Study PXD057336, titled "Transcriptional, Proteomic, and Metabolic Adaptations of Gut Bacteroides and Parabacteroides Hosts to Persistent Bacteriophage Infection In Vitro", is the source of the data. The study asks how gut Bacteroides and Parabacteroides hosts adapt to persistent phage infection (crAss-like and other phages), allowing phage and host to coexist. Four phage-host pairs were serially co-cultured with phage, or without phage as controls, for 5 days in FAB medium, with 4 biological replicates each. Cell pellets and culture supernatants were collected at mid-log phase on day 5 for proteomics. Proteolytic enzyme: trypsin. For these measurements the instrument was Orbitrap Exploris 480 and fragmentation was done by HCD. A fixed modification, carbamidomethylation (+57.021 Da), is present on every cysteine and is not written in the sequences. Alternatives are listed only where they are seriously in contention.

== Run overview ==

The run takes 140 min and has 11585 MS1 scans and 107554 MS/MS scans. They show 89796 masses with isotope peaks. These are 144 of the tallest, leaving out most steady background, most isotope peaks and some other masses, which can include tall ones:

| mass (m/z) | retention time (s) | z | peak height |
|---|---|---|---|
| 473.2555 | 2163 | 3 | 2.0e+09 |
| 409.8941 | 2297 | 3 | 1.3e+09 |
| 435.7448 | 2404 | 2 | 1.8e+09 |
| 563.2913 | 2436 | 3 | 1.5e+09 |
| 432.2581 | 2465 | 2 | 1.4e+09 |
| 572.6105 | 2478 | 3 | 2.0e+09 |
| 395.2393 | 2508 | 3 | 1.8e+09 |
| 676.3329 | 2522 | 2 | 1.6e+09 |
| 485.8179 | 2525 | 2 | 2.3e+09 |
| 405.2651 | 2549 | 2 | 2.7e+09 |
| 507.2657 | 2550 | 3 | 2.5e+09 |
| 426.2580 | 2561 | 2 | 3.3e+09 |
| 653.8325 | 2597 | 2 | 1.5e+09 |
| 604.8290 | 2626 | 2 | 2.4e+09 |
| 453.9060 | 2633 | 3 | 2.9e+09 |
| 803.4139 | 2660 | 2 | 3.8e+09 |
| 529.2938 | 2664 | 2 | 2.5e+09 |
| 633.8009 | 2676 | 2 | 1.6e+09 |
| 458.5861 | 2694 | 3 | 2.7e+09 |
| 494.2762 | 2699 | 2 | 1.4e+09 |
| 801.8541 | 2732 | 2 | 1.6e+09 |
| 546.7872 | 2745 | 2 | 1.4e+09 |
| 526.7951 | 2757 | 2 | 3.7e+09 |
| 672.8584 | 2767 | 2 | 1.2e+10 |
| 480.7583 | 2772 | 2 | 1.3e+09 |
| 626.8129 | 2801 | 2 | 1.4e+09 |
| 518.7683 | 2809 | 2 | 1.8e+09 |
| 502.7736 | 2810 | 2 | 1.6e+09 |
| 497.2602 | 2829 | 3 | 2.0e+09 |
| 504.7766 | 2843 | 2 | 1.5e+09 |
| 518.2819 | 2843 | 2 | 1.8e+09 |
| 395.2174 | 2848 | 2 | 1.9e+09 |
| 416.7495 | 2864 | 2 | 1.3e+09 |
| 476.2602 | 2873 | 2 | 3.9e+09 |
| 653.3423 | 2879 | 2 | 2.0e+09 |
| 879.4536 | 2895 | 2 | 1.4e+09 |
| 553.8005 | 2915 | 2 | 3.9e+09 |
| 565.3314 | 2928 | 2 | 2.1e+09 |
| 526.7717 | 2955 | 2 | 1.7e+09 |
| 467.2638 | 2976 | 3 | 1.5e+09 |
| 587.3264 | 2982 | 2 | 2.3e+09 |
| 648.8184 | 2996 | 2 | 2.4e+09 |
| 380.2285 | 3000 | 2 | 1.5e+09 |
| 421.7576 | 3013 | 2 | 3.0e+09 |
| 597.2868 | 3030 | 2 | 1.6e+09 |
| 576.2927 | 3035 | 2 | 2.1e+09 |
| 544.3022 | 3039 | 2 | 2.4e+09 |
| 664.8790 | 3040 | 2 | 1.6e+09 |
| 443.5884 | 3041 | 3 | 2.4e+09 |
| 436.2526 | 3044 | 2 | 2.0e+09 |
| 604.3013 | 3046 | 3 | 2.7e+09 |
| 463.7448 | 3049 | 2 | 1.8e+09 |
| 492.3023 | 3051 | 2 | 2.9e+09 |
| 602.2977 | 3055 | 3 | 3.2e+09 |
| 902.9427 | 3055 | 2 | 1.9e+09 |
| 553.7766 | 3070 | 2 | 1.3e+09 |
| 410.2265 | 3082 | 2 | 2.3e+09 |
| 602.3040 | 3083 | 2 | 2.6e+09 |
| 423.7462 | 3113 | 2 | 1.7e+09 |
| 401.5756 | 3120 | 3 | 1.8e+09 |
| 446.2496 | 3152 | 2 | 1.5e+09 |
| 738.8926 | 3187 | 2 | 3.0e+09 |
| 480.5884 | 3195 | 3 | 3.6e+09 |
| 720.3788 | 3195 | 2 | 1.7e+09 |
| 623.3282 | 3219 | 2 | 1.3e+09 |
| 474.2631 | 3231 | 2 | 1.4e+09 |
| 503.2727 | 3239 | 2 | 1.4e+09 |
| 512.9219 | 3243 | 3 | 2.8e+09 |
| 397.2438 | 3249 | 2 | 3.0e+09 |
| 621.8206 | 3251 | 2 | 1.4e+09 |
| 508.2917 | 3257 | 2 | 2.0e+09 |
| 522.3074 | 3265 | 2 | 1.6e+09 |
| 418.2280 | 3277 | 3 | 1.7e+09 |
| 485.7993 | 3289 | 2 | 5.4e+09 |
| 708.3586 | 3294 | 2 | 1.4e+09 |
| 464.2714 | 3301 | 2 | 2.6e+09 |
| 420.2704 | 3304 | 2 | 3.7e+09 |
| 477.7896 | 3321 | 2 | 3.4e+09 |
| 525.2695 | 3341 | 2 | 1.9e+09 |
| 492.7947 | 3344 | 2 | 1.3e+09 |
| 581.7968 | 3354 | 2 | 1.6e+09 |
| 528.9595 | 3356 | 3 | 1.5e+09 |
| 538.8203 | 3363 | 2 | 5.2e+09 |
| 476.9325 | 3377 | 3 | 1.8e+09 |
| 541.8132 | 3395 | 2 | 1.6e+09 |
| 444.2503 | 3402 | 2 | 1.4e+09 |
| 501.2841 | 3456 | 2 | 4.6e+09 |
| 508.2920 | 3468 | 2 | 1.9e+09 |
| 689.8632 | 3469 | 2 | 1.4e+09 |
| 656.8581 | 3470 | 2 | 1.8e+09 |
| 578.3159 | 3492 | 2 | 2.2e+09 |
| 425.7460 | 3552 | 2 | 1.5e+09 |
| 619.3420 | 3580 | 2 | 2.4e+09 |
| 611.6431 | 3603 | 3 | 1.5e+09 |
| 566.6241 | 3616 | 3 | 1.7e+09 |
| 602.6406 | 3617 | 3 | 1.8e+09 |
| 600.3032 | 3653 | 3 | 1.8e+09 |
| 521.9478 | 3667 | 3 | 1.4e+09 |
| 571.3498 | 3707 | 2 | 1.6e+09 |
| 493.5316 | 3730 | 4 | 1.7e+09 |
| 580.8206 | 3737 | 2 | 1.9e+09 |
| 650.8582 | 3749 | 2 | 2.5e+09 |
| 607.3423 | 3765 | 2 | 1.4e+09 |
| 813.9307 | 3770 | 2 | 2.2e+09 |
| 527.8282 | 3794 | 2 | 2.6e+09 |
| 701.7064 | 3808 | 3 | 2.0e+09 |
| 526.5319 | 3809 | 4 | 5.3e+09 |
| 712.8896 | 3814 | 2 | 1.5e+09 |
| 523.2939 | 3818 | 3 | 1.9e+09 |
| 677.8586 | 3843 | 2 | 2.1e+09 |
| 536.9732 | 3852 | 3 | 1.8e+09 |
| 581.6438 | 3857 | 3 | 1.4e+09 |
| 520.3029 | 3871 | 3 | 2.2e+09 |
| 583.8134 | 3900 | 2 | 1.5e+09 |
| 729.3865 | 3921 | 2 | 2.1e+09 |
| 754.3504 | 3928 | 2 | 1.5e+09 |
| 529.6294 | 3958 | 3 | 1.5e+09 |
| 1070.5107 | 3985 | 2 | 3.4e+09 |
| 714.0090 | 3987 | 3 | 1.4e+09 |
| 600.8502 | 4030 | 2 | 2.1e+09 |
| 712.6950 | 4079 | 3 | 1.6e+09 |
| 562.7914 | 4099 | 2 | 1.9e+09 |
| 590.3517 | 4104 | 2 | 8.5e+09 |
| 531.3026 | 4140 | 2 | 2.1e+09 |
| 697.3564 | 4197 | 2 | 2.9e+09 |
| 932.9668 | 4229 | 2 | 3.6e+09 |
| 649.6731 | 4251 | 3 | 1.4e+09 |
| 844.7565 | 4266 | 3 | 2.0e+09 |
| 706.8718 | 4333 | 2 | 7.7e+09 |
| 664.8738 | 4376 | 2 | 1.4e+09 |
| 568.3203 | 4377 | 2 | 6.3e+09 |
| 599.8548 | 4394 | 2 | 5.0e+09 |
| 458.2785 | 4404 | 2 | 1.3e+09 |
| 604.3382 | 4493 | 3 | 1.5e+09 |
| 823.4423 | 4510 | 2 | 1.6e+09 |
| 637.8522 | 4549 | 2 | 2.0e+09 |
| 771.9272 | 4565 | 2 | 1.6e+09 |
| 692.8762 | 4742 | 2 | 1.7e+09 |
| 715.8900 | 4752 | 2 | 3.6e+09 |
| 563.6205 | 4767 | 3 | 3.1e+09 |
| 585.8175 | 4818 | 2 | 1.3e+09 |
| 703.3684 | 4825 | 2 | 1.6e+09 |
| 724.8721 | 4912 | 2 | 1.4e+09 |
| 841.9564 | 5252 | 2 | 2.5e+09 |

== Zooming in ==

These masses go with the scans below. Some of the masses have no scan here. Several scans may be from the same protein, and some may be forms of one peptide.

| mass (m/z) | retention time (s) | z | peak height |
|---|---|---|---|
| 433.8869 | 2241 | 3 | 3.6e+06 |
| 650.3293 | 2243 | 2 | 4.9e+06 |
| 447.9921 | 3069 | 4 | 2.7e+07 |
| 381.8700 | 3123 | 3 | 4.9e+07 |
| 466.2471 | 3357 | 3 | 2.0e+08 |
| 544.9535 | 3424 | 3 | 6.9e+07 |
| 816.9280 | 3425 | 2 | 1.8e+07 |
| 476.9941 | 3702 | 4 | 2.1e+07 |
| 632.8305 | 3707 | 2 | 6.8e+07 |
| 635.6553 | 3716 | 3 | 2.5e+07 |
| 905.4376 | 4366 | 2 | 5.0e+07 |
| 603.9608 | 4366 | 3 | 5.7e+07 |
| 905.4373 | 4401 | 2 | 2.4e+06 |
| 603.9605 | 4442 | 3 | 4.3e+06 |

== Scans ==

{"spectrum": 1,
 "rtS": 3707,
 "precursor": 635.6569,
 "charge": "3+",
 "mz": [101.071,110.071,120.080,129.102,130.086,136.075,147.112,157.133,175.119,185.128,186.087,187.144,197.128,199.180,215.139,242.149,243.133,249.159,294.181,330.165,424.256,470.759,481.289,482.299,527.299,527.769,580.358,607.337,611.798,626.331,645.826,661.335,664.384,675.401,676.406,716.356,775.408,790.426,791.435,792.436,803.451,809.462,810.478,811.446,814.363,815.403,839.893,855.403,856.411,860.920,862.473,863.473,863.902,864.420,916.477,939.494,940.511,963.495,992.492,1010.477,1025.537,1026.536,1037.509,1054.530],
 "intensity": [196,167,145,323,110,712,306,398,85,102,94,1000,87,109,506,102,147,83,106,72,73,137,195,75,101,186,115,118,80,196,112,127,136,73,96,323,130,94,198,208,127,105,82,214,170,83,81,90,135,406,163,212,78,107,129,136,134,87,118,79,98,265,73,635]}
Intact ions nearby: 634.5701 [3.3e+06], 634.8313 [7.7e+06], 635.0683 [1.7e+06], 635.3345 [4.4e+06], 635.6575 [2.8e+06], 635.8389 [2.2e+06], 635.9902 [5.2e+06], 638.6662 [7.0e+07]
Assignment: AIGDNLVCVHVNHGLMR
Match confidence: fairly confident
Protein: GMP synthase (glutamine-hydrolyzing) (DW712_23955, A0A414KX79, Bacteroides intestinalis)
Peak labels: 175.119 -> y1 | 963.495 -> y8 | 611.798 -> y10++ | 661.335 -> y11++ | 860.920 -> y15++ | 185.128 -> b2 | 242.149 -> b3 | 157.133 -> a2 | 110.071 -> immonium H

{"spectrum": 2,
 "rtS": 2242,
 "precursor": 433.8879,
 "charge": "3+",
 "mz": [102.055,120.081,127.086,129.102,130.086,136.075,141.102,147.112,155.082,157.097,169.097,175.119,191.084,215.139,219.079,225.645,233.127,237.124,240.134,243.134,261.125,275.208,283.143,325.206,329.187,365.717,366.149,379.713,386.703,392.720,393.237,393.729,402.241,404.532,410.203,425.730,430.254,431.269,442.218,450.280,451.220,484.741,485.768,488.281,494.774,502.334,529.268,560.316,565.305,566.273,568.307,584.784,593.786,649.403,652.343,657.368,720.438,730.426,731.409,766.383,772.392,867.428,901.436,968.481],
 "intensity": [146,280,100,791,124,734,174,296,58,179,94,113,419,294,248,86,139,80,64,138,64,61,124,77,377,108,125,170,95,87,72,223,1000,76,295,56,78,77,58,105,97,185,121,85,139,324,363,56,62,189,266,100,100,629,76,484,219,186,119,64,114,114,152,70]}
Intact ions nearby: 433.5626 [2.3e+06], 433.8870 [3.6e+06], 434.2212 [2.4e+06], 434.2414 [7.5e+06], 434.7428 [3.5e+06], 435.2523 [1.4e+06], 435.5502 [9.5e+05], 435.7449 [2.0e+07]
Assignment: LEGVEDPEQKR
Match confidence: confident
Protein: GMP synthase (glutamine-hydrolyzing) (DW712_23955, A0A414KX79, Bacteroides intestinalis)
Peak labels: 175.119 -> y1 | 431.269 -> y3 | 560.316 -> y4 | 657.368 -> y5 | 329.187 -> y5++ | 772.392 -> y6 | 386.703 -> y6++ | 901.436 -> y7 | 451.220 -> y7++ | 529.268 -> y9++ | 593.786 -> y10++ | 243.134 -> b2 | 442.218 -> y7-H2O++ | 584.784 -> y10-H2O++ | 215.139 -> a2 | 102.055 -> immonium E
Likely also present: APYTTNSDFRK, 3+, precursor 433.88. Ions: 147.112 -> y1 | 169.097 -> b2 | 450.280 -> y3 | 565.305 -> y4 | 652.343 -> y5 | 766.383 -> y6 | 867.428 -> y7 | 968.481 -> y8

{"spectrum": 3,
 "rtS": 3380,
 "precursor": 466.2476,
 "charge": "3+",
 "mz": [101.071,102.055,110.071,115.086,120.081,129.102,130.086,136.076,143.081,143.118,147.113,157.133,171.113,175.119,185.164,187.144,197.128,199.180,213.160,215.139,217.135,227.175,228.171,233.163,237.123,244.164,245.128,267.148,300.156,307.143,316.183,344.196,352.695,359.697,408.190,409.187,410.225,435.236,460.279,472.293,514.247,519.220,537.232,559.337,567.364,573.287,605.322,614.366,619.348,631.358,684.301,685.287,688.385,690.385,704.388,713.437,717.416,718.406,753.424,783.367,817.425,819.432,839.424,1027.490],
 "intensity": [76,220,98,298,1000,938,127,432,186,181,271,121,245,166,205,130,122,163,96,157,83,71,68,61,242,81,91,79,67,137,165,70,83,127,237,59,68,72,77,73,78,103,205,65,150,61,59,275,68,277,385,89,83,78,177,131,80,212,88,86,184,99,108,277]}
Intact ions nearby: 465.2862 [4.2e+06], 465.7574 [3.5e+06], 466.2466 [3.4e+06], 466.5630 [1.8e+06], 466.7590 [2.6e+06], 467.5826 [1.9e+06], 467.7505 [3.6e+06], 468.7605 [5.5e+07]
Assignment: AAVKPFVFETCK
Match confidence: confident
Protein: GMP synthase (glutamine-hydrolyzing) (DW712_23955, A0A414KX79, Bacteroides intestinalis)
Peak labels: 147.113 -> y1 | 307.143 -> y2 | 408.190 -> y3 | 537.232 -> y4 | 684.301 -> y5 | 783.367 -> y6 | 1027.490 -> y8 | 514.247 -> y8++ | 143.081 -> b2 | 614.366 -> b6 | 713.437 -> b7 | 129.102 -> y1-H2O | 130.086 -> y1-NH3 | 519.220 -> y4-H2O | 115.086 -> a2 | 344.196 -> int. PFV | 472.293 -> int. VKPF | 102.055 -> immonium E | 120.081 -> immonium F

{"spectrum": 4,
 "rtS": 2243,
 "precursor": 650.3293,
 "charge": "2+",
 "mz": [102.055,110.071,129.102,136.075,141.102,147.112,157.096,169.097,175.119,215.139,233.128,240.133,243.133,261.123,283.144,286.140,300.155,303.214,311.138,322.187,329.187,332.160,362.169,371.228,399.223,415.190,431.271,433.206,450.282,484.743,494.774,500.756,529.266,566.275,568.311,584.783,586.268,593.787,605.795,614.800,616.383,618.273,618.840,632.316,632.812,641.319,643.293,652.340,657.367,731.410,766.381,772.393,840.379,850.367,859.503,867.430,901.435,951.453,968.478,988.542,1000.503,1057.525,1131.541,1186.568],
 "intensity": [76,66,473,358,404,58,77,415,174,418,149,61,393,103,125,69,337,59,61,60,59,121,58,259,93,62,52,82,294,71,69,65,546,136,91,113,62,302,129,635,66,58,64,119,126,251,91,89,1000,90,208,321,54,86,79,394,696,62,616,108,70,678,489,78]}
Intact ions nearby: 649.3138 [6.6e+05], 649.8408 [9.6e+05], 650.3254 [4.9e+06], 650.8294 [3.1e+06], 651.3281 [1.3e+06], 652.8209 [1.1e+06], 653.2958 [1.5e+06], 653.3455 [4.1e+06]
Same neutral mass as scan 2, in a different charge state and at about the same time. Shared peaks include scan 2's y1, y3, y5, y5++, y6, y7, y9++ and y10++.
Assignment: LEGVEDPEQKR
Match confidence: confident
Protein: GMP synthase (glutamine-hydrolyzing) (DW712_23955, A0A414KX79, Bacteroides intestinalis)
Peak labels: 175.119 -> y1 | 303.214 -> y2 | 431.271 -> y3 | 657.367 -> y5 | 329.187 -> y5++ | 772.393 -> y6 | 901.435 -> y7 | 1000.503 -> y8 | 500.756 -> y8++ | 1057.525 -> y9 | 529.266 -> y9++ | 1186.568 -> y10 | 593.787 -> y10++ | 243.133 -> b2 | 300.155 -> b3 | 399.223 -> b4 | 643.293 -> b6 | 584.783 -> y10-H2O++ | 215.139 -> a2 | 371.228 -> a4 | 641.319 -> parent-H2O++ | 129.102 -> int. GV-CO | 157.096 -> int. GV | 286.140 -> int. EGV | 102.055 -> immonium E
Likely also present: APYTTNSDFRK, 2+, precursor 650.32. Ions: 147.112 -> y1 | 169.097 -> b2 | 332.160 -> b3 | 433.206 -> b4 | 450.282 -> y3 | 652.340 -> y5 | 766.381 -> y6 | 867.430 -> y7 | 968.478 -> y8 | 1131.541 -> y9

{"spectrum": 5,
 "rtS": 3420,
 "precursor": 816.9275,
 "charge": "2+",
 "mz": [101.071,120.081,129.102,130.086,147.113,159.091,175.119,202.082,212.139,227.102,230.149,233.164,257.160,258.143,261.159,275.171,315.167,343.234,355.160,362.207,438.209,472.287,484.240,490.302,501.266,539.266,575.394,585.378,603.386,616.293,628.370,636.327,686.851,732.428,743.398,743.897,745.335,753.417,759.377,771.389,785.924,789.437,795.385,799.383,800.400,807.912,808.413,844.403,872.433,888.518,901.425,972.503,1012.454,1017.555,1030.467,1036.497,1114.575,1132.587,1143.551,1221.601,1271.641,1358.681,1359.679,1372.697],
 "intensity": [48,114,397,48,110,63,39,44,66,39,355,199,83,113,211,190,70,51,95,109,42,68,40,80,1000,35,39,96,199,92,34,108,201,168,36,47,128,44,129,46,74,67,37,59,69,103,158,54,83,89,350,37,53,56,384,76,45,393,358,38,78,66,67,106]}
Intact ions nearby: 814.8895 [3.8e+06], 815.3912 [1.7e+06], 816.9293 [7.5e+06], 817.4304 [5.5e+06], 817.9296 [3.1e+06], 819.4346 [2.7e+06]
Assignment: FLTKLEGVEDPEQK
Match confidence: confident
Protein: GMP synthase (glutamine-hydrolyzing) (DW712_23955, A0A414KX79, Bacteroides intestinalis)
Peak labels: 147.113 -> y1 | 275.171 -> y2 | 501.266 -> y4 | 616.293 -> y5 | 745.335 -> y6 | 844.403 -> y7 | 901.425 -> y8 | 1030.467 -> y9 | 1143.551 -> y10 | 1271.641 -> y11 | 636.327 -> y11++ | 1372.697 -> y12 | 686.851 -> y12++ | 743.398 -> y13++ | 261.159 -> b2 | 362.207 -> b3 | 490.302 -> b4 | 603.386 -> b5 | 732.428 -> b6 | 888.518 -> b8 | 1017.555 -> b9 | 1132.587 -> b10 | 1358.681 -> b12 | 129.102 -> y1-H2O | 130.086 -> y1-NH3 | 257.160 -> y2-H2O | 258.143 -> y2-NH3 | 484.240 -> y4-NH3 | 1012.454 -> y9-H2O | 472.287 -> b4-H2O | 585.378 -> b5-H2O | 1114.575 -> b10-H2O | 233.164 -> a2 | 575.394 -> a5 | 808.413 -> parent-NH3++ | 212.139 -> int. TK-H2O | 227.102 -> int. PE | 230.149 -> int. TK | 343.234 -> int. LTK | 355.160 -> int. PEQ | 101.071 -> immonium Q | 120.081 -> immonium F | 743.897 -> y13++ isotope | 1359.679 -> b12 isotope

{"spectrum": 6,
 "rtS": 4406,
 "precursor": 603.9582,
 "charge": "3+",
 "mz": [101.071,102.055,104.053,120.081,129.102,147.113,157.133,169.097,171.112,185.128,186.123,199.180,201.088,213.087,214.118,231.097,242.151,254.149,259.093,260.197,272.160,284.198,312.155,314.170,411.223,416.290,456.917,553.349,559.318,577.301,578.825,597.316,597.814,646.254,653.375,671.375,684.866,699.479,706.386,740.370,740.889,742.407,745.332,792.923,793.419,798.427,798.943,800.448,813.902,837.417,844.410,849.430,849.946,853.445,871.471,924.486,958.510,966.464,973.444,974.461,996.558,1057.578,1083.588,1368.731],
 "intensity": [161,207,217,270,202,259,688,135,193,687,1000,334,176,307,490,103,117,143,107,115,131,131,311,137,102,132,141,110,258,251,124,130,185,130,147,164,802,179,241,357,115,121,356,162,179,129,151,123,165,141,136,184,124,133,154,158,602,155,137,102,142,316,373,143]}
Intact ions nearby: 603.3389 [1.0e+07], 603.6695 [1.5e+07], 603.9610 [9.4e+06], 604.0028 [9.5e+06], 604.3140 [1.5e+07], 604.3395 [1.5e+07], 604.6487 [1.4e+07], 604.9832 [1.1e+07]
Assignment: KGESEDVVEMFGNQLK
Match confidence: confident
Protein: GMP synthase (glutamine-hydrolyzing) (DW712_23955, A0A414KX79, Bacteroides intestinalis)
Peak labels: 147.113 -> y1 | 260.197 -> y2 | 559.318 -> y5 | 706.386 -> y6 | 837.417 -> y7 | 966.464 -> y8 | 186.123 -> b2 | 745.332 -> b7 | 844.410 -> b8 | 973.444 -> b9 | 129.102 -> y1-H2O | 169.097 -> b2-NH3 | 101.071 -> immonium Q | 102.055 -> immonium E | 104.053 -> immonium M | 120.081 -> immonium F
Likely also present: LAEEPDVVSAFHQLQK, 3+, precursor 604.31. Ions: 185.128 -> b2 | 314.170 -> b3 | 653.375 -> y5 | 871.471 -> y7 | 958.510 -> y8 | 1057.578 -> y9 | 1368.731 -> y12

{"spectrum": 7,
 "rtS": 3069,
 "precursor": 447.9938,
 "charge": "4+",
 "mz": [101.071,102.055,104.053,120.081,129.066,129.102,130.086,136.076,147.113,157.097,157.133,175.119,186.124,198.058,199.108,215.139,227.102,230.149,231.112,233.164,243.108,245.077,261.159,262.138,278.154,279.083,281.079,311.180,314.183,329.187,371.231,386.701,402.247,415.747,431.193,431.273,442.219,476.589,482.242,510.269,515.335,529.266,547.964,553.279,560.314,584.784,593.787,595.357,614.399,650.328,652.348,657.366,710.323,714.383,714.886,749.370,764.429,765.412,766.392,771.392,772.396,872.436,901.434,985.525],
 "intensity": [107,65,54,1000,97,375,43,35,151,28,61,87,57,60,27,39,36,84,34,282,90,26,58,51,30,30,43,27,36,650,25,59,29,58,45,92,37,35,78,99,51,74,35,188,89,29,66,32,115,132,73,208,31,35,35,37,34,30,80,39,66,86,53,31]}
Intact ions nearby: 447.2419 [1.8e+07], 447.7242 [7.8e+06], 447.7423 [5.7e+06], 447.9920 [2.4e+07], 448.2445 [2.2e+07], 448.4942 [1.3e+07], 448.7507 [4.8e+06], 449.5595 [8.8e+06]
Compared with scan 5, the neutral mass is about 156.11 Da heavier. The peaks in common include scan 5's b2. Shifted by that mass, divided by the ion's charge: that scan's y2 to 431.273 (y3 here), y4 to 657.366 (y5 here), y5 to 772.396 (y6 here), y6 to 901.434 (y7 here), y11++ to 714.383 (y12++ here).
Assignment: FLTKLEGVEDPEQKR
Match confidence: confident
Protein: GMP synthase (glutamine-hydrolyzing) (DW712_23955, A0A414KX79, Bacteroides intestinalis)
Peak labels: 175.119 -> y1 | 431.273 -> y3 | 560.314 -> y4 | 657.366 -> y5 | 329.187 -> y5++ | 772.396 -> y6 | 386.701 -> y6++ | 901.434 -> y7 | 529.266 -> y9++ | 593.787 -> y10++ | 650.328 -> y11++ | 714.383 -> y12++ | 476.589 -> y12+++ | 510.269 -> y13+++ | 547.964 -> y14+++ | 261.159 -> b2 | 442.219 -> y7-H2O++ | 584.784 -> y10-H2O++ | 233.164 -> a2 | 129.102 -> int. GV-CO | 157.097 -> int. GV | 199.108 -> int. PE-CO | 215.139 -> int. LT | 227.102 -> int. PE | 230.149 -> int. TK | 245.077 -> int. ED | 371.231 -> int. KLE | 101.071 -> immonium Q | 102.055 -> immonium E | 120.081 -> immonium F | 714.886 -> y12++ isotope
Likely also present: GANVAGFMK, 2+, precursor 447.73. Ions: 129.066 -> b2 | 147.113 -> y1 | 243.108 -> b3 | 278.154 -> y2 | 482.242 -> y4 | 553.279 -> y5 | 652.348 -> y6 | 766.392 -> y7

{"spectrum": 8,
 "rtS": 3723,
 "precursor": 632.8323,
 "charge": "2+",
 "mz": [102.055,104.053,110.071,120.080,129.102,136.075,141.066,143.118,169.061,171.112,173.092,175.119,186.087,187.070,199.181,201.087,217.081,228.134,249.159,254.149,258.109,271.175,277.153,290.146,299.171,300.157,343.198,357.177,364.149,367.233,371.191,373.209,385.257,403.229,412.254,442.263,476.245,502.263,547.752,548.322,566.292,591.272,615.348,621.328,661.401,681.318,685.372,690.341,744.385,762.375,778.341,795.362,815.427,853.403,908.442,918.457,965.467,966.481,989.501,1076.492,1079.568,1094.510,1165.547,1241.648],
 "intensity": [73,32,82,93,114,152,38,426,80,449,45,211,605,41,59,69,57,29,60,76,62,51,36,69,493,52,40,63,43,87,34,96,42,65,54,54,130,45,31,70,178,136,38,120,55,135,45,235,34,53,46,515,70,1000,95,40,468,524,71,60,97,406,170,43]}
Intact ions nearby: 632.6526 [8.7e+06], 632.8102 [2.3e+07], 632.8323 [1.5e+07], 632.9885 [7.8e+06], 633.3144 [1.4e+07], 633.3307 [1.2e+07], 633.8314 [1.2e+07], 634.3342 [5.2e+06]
Assignment: ANLIYVDATER
Match confidence: confident
Protein: GMP synthase (glutamine-hydrolyzing) (DW712_23955, A0A414KX79, Bacteroides intestinalis)
Peak labels: 175.119 -> y1 | 476.245 -> y4 | 591.272 -> y5 | 690.341 -> y6 | 853.403 -> y7 | 966.481 -> y8 | 1079.568 -> y9 | 186.087 -> b2 | 299.171 -> b3 | 412.254 -> b4 | 169.061 -> b2-NH3 | 271.175 -> a3 | 173.092 -> int. AT | 187.070 -> int. DA | 228.134 -> int. NL | 249.159 -> int. IY-CO | 277.153 -> int. IY | 102.055 -> immonium E | 136.075 -> immonium Y
Likely also present: GIM(ox)MAELPTER, 2+, precursor 632.30. Ions: 171.112 -> b2 | 502.263 -> y4 | 615.348 -> y5 | 744.385 -> y6 | 815.427 -> y7

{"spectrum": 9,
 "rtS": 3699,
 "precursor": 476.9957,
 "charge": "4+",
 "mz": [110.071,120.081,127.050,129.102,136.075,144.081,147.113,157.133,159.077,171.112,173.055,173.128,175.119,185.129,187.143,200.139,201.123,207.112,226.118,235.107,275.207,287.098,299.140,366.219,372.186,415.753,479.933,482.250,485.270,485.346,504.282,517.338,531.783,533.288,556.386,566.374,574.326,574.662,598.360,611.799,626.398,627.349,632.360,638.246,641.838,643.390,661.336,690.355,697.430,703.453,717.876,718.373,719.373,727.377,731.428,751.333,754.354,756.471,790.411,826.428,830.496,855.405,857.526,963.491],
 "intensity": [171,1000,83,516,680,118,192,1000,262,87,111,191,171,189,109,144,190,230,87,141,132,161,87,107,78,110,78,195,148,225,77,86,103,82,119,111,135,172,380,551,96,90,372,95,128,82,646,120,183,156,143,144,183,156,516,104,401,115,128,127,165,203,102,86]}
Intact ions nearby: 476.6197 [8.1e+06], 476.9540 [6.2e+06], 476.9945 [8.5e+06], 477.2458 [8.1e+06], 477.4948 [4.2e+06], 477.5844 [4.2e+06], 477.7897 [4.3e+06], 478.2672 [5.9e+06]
The same neutral mass as scan 1, in a different charge state and at about the same time. The peaks in common include scan 1's b2, y1, y8, y10++ and y11++.
Assignment: AIGDNLVCVHVNHGLMR
Match confidence: confident
Protein: GMP synthase (glutamine-hydrolyzing) (DW712_23955, A0A414KX79, Bacteroides intestinalis)
Peak labels: 175.119 -> y1 | 826.428 -> y7 | 963.491 -> y8 | 482.250 -> y8++ | 531.783 -> y9++ | 611.799 -> y10++ | 661.336 -> y11++ | 717.876 -> y12++ | 185.129 -> b2 | 157.133 -> a2 | 287.098 -> int. GDN | 110.071 -> immonium H | 718.373 -> y12++ isotope
Likely also present: DKLAGIVVDELKK, 3+, precursor 476.62. Ions: 147.113 -> y1 | 275.207 -> y2 | 485.270 -> b5 | 632.360 -> y5 | 731.428 -> y6 | 830.496 -> y7

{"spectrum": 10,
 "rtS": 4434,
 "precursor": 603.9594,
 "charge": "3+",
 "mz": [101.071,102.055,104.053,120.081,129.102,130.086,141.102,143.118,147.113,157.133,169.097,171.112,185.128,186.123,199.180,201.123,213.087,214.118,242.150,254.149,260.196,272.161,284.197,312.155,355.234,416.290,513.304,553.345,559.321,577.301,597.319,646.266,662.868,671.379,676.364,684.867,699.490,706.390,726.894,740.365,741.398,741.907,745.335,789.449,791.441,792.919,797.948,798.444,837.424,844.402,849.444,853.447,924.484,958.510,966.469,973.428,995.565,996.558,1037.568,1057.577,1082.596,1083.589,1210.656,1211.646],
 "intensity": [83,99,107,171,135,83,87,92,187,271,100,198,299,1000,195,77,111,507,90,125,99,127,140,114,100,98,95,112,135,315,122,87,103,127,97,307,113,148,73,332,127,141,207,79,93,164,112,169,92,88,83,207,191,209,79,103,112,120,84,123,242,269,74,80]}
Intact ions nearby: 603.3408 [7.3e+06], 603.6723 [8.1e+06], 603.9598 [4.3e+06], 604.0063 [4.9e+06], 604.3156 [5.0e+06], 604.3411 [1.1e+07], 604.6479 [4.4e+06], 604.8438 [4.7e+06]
Same precursor as scan 6 and at about the same time. The peaks in common include scan 6's b7, b8, y1, y2, y5, y6, y7 and y8.
Assignment: KGESEDVVEMFGNQLK
Match confidence: confident
Protein: GMP synthase (glutamine-hydrolyzing) (DW712_23955, A0A414KX79, Bacteroides intestinalis)
Peak labels: 147.113 -> y1 | 260.196 -> y2 | 559.321 -> y5 | 706.390 -> y6 | 837.424 -> y7 | 966.469 -> y8 | 186.123 -> b2 | 646.266 -> b6 | 745.335 -> b7 | 844.402 -> b8 | 129.102 -> y1-H2O | 130.086 -> y1-NH3 | 169.097 -> b2-NH3 | 101.071 -> immonium Q | 102.055 -> immonium E | 104.053 -> immonium M | 120.081 -> immonium F
Likely also present: VALALYPVSM(ox)K, 2+, precursor 604.34. Ions: 171.112 -> b2 | 284.197 -> b3 | 355.234 -> b4 | 577.301 -> y5 | 740.365 -> y6 | 853.447 -> y7 | 924.484 -> y8 | 1037.568 -> y9

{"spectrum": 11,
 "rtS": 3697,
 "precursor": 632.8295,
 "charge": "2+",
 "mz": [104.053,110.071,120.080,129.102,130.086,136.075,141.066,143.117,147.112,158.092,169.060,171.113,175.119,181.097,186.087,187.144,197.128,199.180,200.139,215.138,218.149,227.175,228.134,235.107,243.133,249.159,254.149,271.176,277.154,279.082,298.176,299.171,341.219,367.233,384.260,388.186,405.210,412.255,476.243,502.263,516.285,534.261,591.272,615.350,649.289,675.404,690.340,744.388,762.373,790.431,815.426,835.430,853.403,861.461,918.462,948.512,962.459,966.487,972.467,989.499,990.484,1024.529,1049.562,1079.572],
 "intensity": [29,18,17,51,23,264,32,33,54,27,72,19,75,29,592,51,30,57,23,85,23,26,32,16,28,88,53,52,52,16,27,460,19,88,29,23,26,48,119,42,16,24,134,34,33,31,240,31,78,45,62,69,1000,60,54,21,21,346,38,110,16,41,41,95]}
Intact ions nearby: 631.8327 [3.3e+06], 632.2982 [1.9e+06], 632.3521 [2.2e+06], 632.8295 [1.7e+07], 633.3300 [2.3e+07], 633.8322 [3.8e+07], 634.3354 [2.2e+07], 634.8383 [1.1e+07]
The same precursor as scan 8 and at about the same time. Recurring here: scan 8's b4, y1, y4, y5, y6, y7, y8 and y9.
Assignment: ANLIYVDATER
Match confidence: confident
Protein: GMP synthase (glutamine-hydrolyzing) (DW712_23955, A0A414KX79, Bacteroides intestinalis)
Peak labels: 175.119 -> y1 | 405.210 -> y3 | 476.243 -> y4 | 591.272 -> y5 | 690.340 -> y6 | 853.403 -> y7 | 966.487 -> y8 | 1079.572 -> y9 | 186.087 -> b2 | 299.171 -> b3 | 412.255 -> b4 | 388.186 -> y3-NH3 | 169.060 -> b2-NH3 | 158.092 -> a2 | 271.176 -> a3 | 384.260 -> a4 | 199.180 -> int. LI-CO | 200.139 -> int. NL-CO | 227.175 -> int. LI | 228.134 -> int. NL | 249.159 -> int. IY-CO | 277.154 -> int. IY | 341.219 -> int. NLI | 136.075 -> immonium Y
Likely also present: GIMM(ox)AELPTER, 2+, precursor 632.31. Ions: 171.113 -> b2 | 502.263 -> y4 | 744.388 -> y6 | 815.426 -> y7 | 962.459 -> y8

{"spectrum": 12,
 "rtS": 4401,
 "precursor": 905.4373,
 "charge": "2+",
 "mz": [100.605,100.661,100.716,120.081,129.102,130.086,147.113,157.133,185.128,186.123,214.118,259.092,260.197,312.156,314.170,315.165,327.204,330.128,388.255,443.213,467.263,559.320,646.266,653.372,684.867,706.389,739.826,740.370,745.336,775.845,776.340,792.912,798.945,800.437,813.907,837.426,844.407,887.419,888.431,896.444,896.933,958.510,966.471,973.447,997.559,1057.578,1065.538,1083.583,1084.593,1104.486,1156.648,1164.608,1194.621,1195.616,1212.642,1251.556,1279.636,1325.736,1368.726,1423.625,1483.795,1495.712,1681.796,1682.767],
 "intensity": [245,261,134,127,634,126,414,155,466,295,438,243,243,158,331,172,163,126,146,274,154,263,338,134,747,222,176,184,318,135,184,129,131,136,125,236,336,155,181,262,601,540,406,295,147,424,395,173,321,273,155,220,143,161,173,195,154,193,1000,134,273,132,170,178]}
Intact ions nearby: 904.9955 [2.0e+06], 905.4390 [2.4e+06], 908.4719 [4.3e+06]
Same neutral mass as scan 10, at another charge. Shared peaks include that scan's b7, b8, y1, y2, y5, y6, y7 and y8.
Assignment: KGESEDVVEMFGNQLK
Match confidence: confident
Protein: GMP synthase (glutamine-hydrolyzing) (DW712_23955, A0A414KX79, Bacteroides intestinalis)
Peak labels: 147.113 -> y1 | 260.197 -> y2 | 388.255 -> y3 | 559.320 -> y5 | 706.389 -> y6 | 837.426 -> y7 | 966.471 -> y8 | 1065.538 -> y9 | 1164.608 -> y10 | 1279.636 -> y11 | 1495.712 -> y13 | 186.123 -> b2 | 315.165 -> b3 | 646.266 -> b6 | 745.336 -> b7 | 844.407 -> b8 | 973.447 -> b9 | 1104.486 -> b10 | 1251.556 -> b11 | 775.845 -> b14++ | 129.102 -> y1-H2O | 130.086 -> y1-NH3 | 120.081 -> immonium F | 776.340 -> b14++ isotope
Likely also present: LAEEPDVVSAFHQLQK, 2+, precursor 905.97. Ions: 185.128 -> b2 | 314.170 -> b3 | 443.213 -> b4 | 653.372 -> y5 | 800.437 -> y6 | 958.510 -> y8 | 1057.578 -> y9 | 1156.648 -> y10 | 1368.726 -> y12

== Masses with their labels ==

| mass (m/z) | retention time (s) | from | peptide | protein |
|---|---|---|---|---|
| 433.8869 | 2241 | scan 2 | LEGVEDPEQKR | GMP synthase (glutamine-hydrolyzing) (A0A414KX79) |
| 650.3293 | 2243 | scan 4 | LEGVEDPEQKR | GMP synthase (glutamine-hydrolyzing) (A0A414KX79) |
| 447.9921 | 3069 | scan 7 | FLTKLEGVEDPEQKR | GMP synthase (glutamine-hydrolyzing) (A0A414KX79) |
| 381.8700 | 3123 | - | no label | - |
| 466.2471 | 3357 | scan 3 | AAVKPFVFETCK | GMP synthase (glutamine-hydrolyzing) (A0A414KX79) |
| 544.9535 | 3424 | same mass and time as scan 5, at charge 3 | FLTKLEGVEDPEQK | GMP synthase (glutamine-hydrolyzing) (A0A414KX79) |
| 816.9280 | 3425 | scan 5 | FLTKLEGVEDPEQK | GMP synthase (glutamine-hydrolyzing) (A0A414KX79) |
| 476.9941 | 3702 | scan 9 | AIGDNLVCVHVNHGLMR | GMP synthase (glutamine-hydrolyzing) (A0A414KX79) |
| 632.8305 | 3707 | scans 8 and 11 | ANLIYVDATER | GMP synthase (glutamine-hydrolyzing) (A0A414KX79) |
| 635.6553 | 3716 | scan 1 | AIGDNLVCVHVNHGLMR | GMP synthase (glutamine-hydrolyzing) (A0A414KX79) |
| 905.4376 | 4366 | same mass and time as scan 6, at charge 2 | KGESEDVVEMFGNQLK | GMP synthase (glutamine-hydrolyzing) (A0A414KX79) |
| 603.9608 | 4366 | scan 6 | KGESEDVVEMFGNQLK | GMP synthase (glutamine-hydrolyzing) (A0A414KX79) |
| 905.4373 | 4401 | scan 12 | KGESEDVVEMFGNQLK | GMP synthase (glutamine-hydrolyzing) (A0A414KX79) |
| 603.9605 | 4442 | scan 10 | KGESEDVVEMFGNQLK | GMP synthase (glutamine-hydrolyzing) (A0A414KX79) |

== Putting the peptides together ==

- Scans 1, 2, 3, 4, 5, 6, 7, 8, 9, 10, 11 and 12: 7 peptides of GMP synthase (glutamine-hydrolyzing) (DW712_23955, A0A414KX79, Bacteroides intestinalis). These scans cover residues 105-116 and 163-221 of its 435 residues.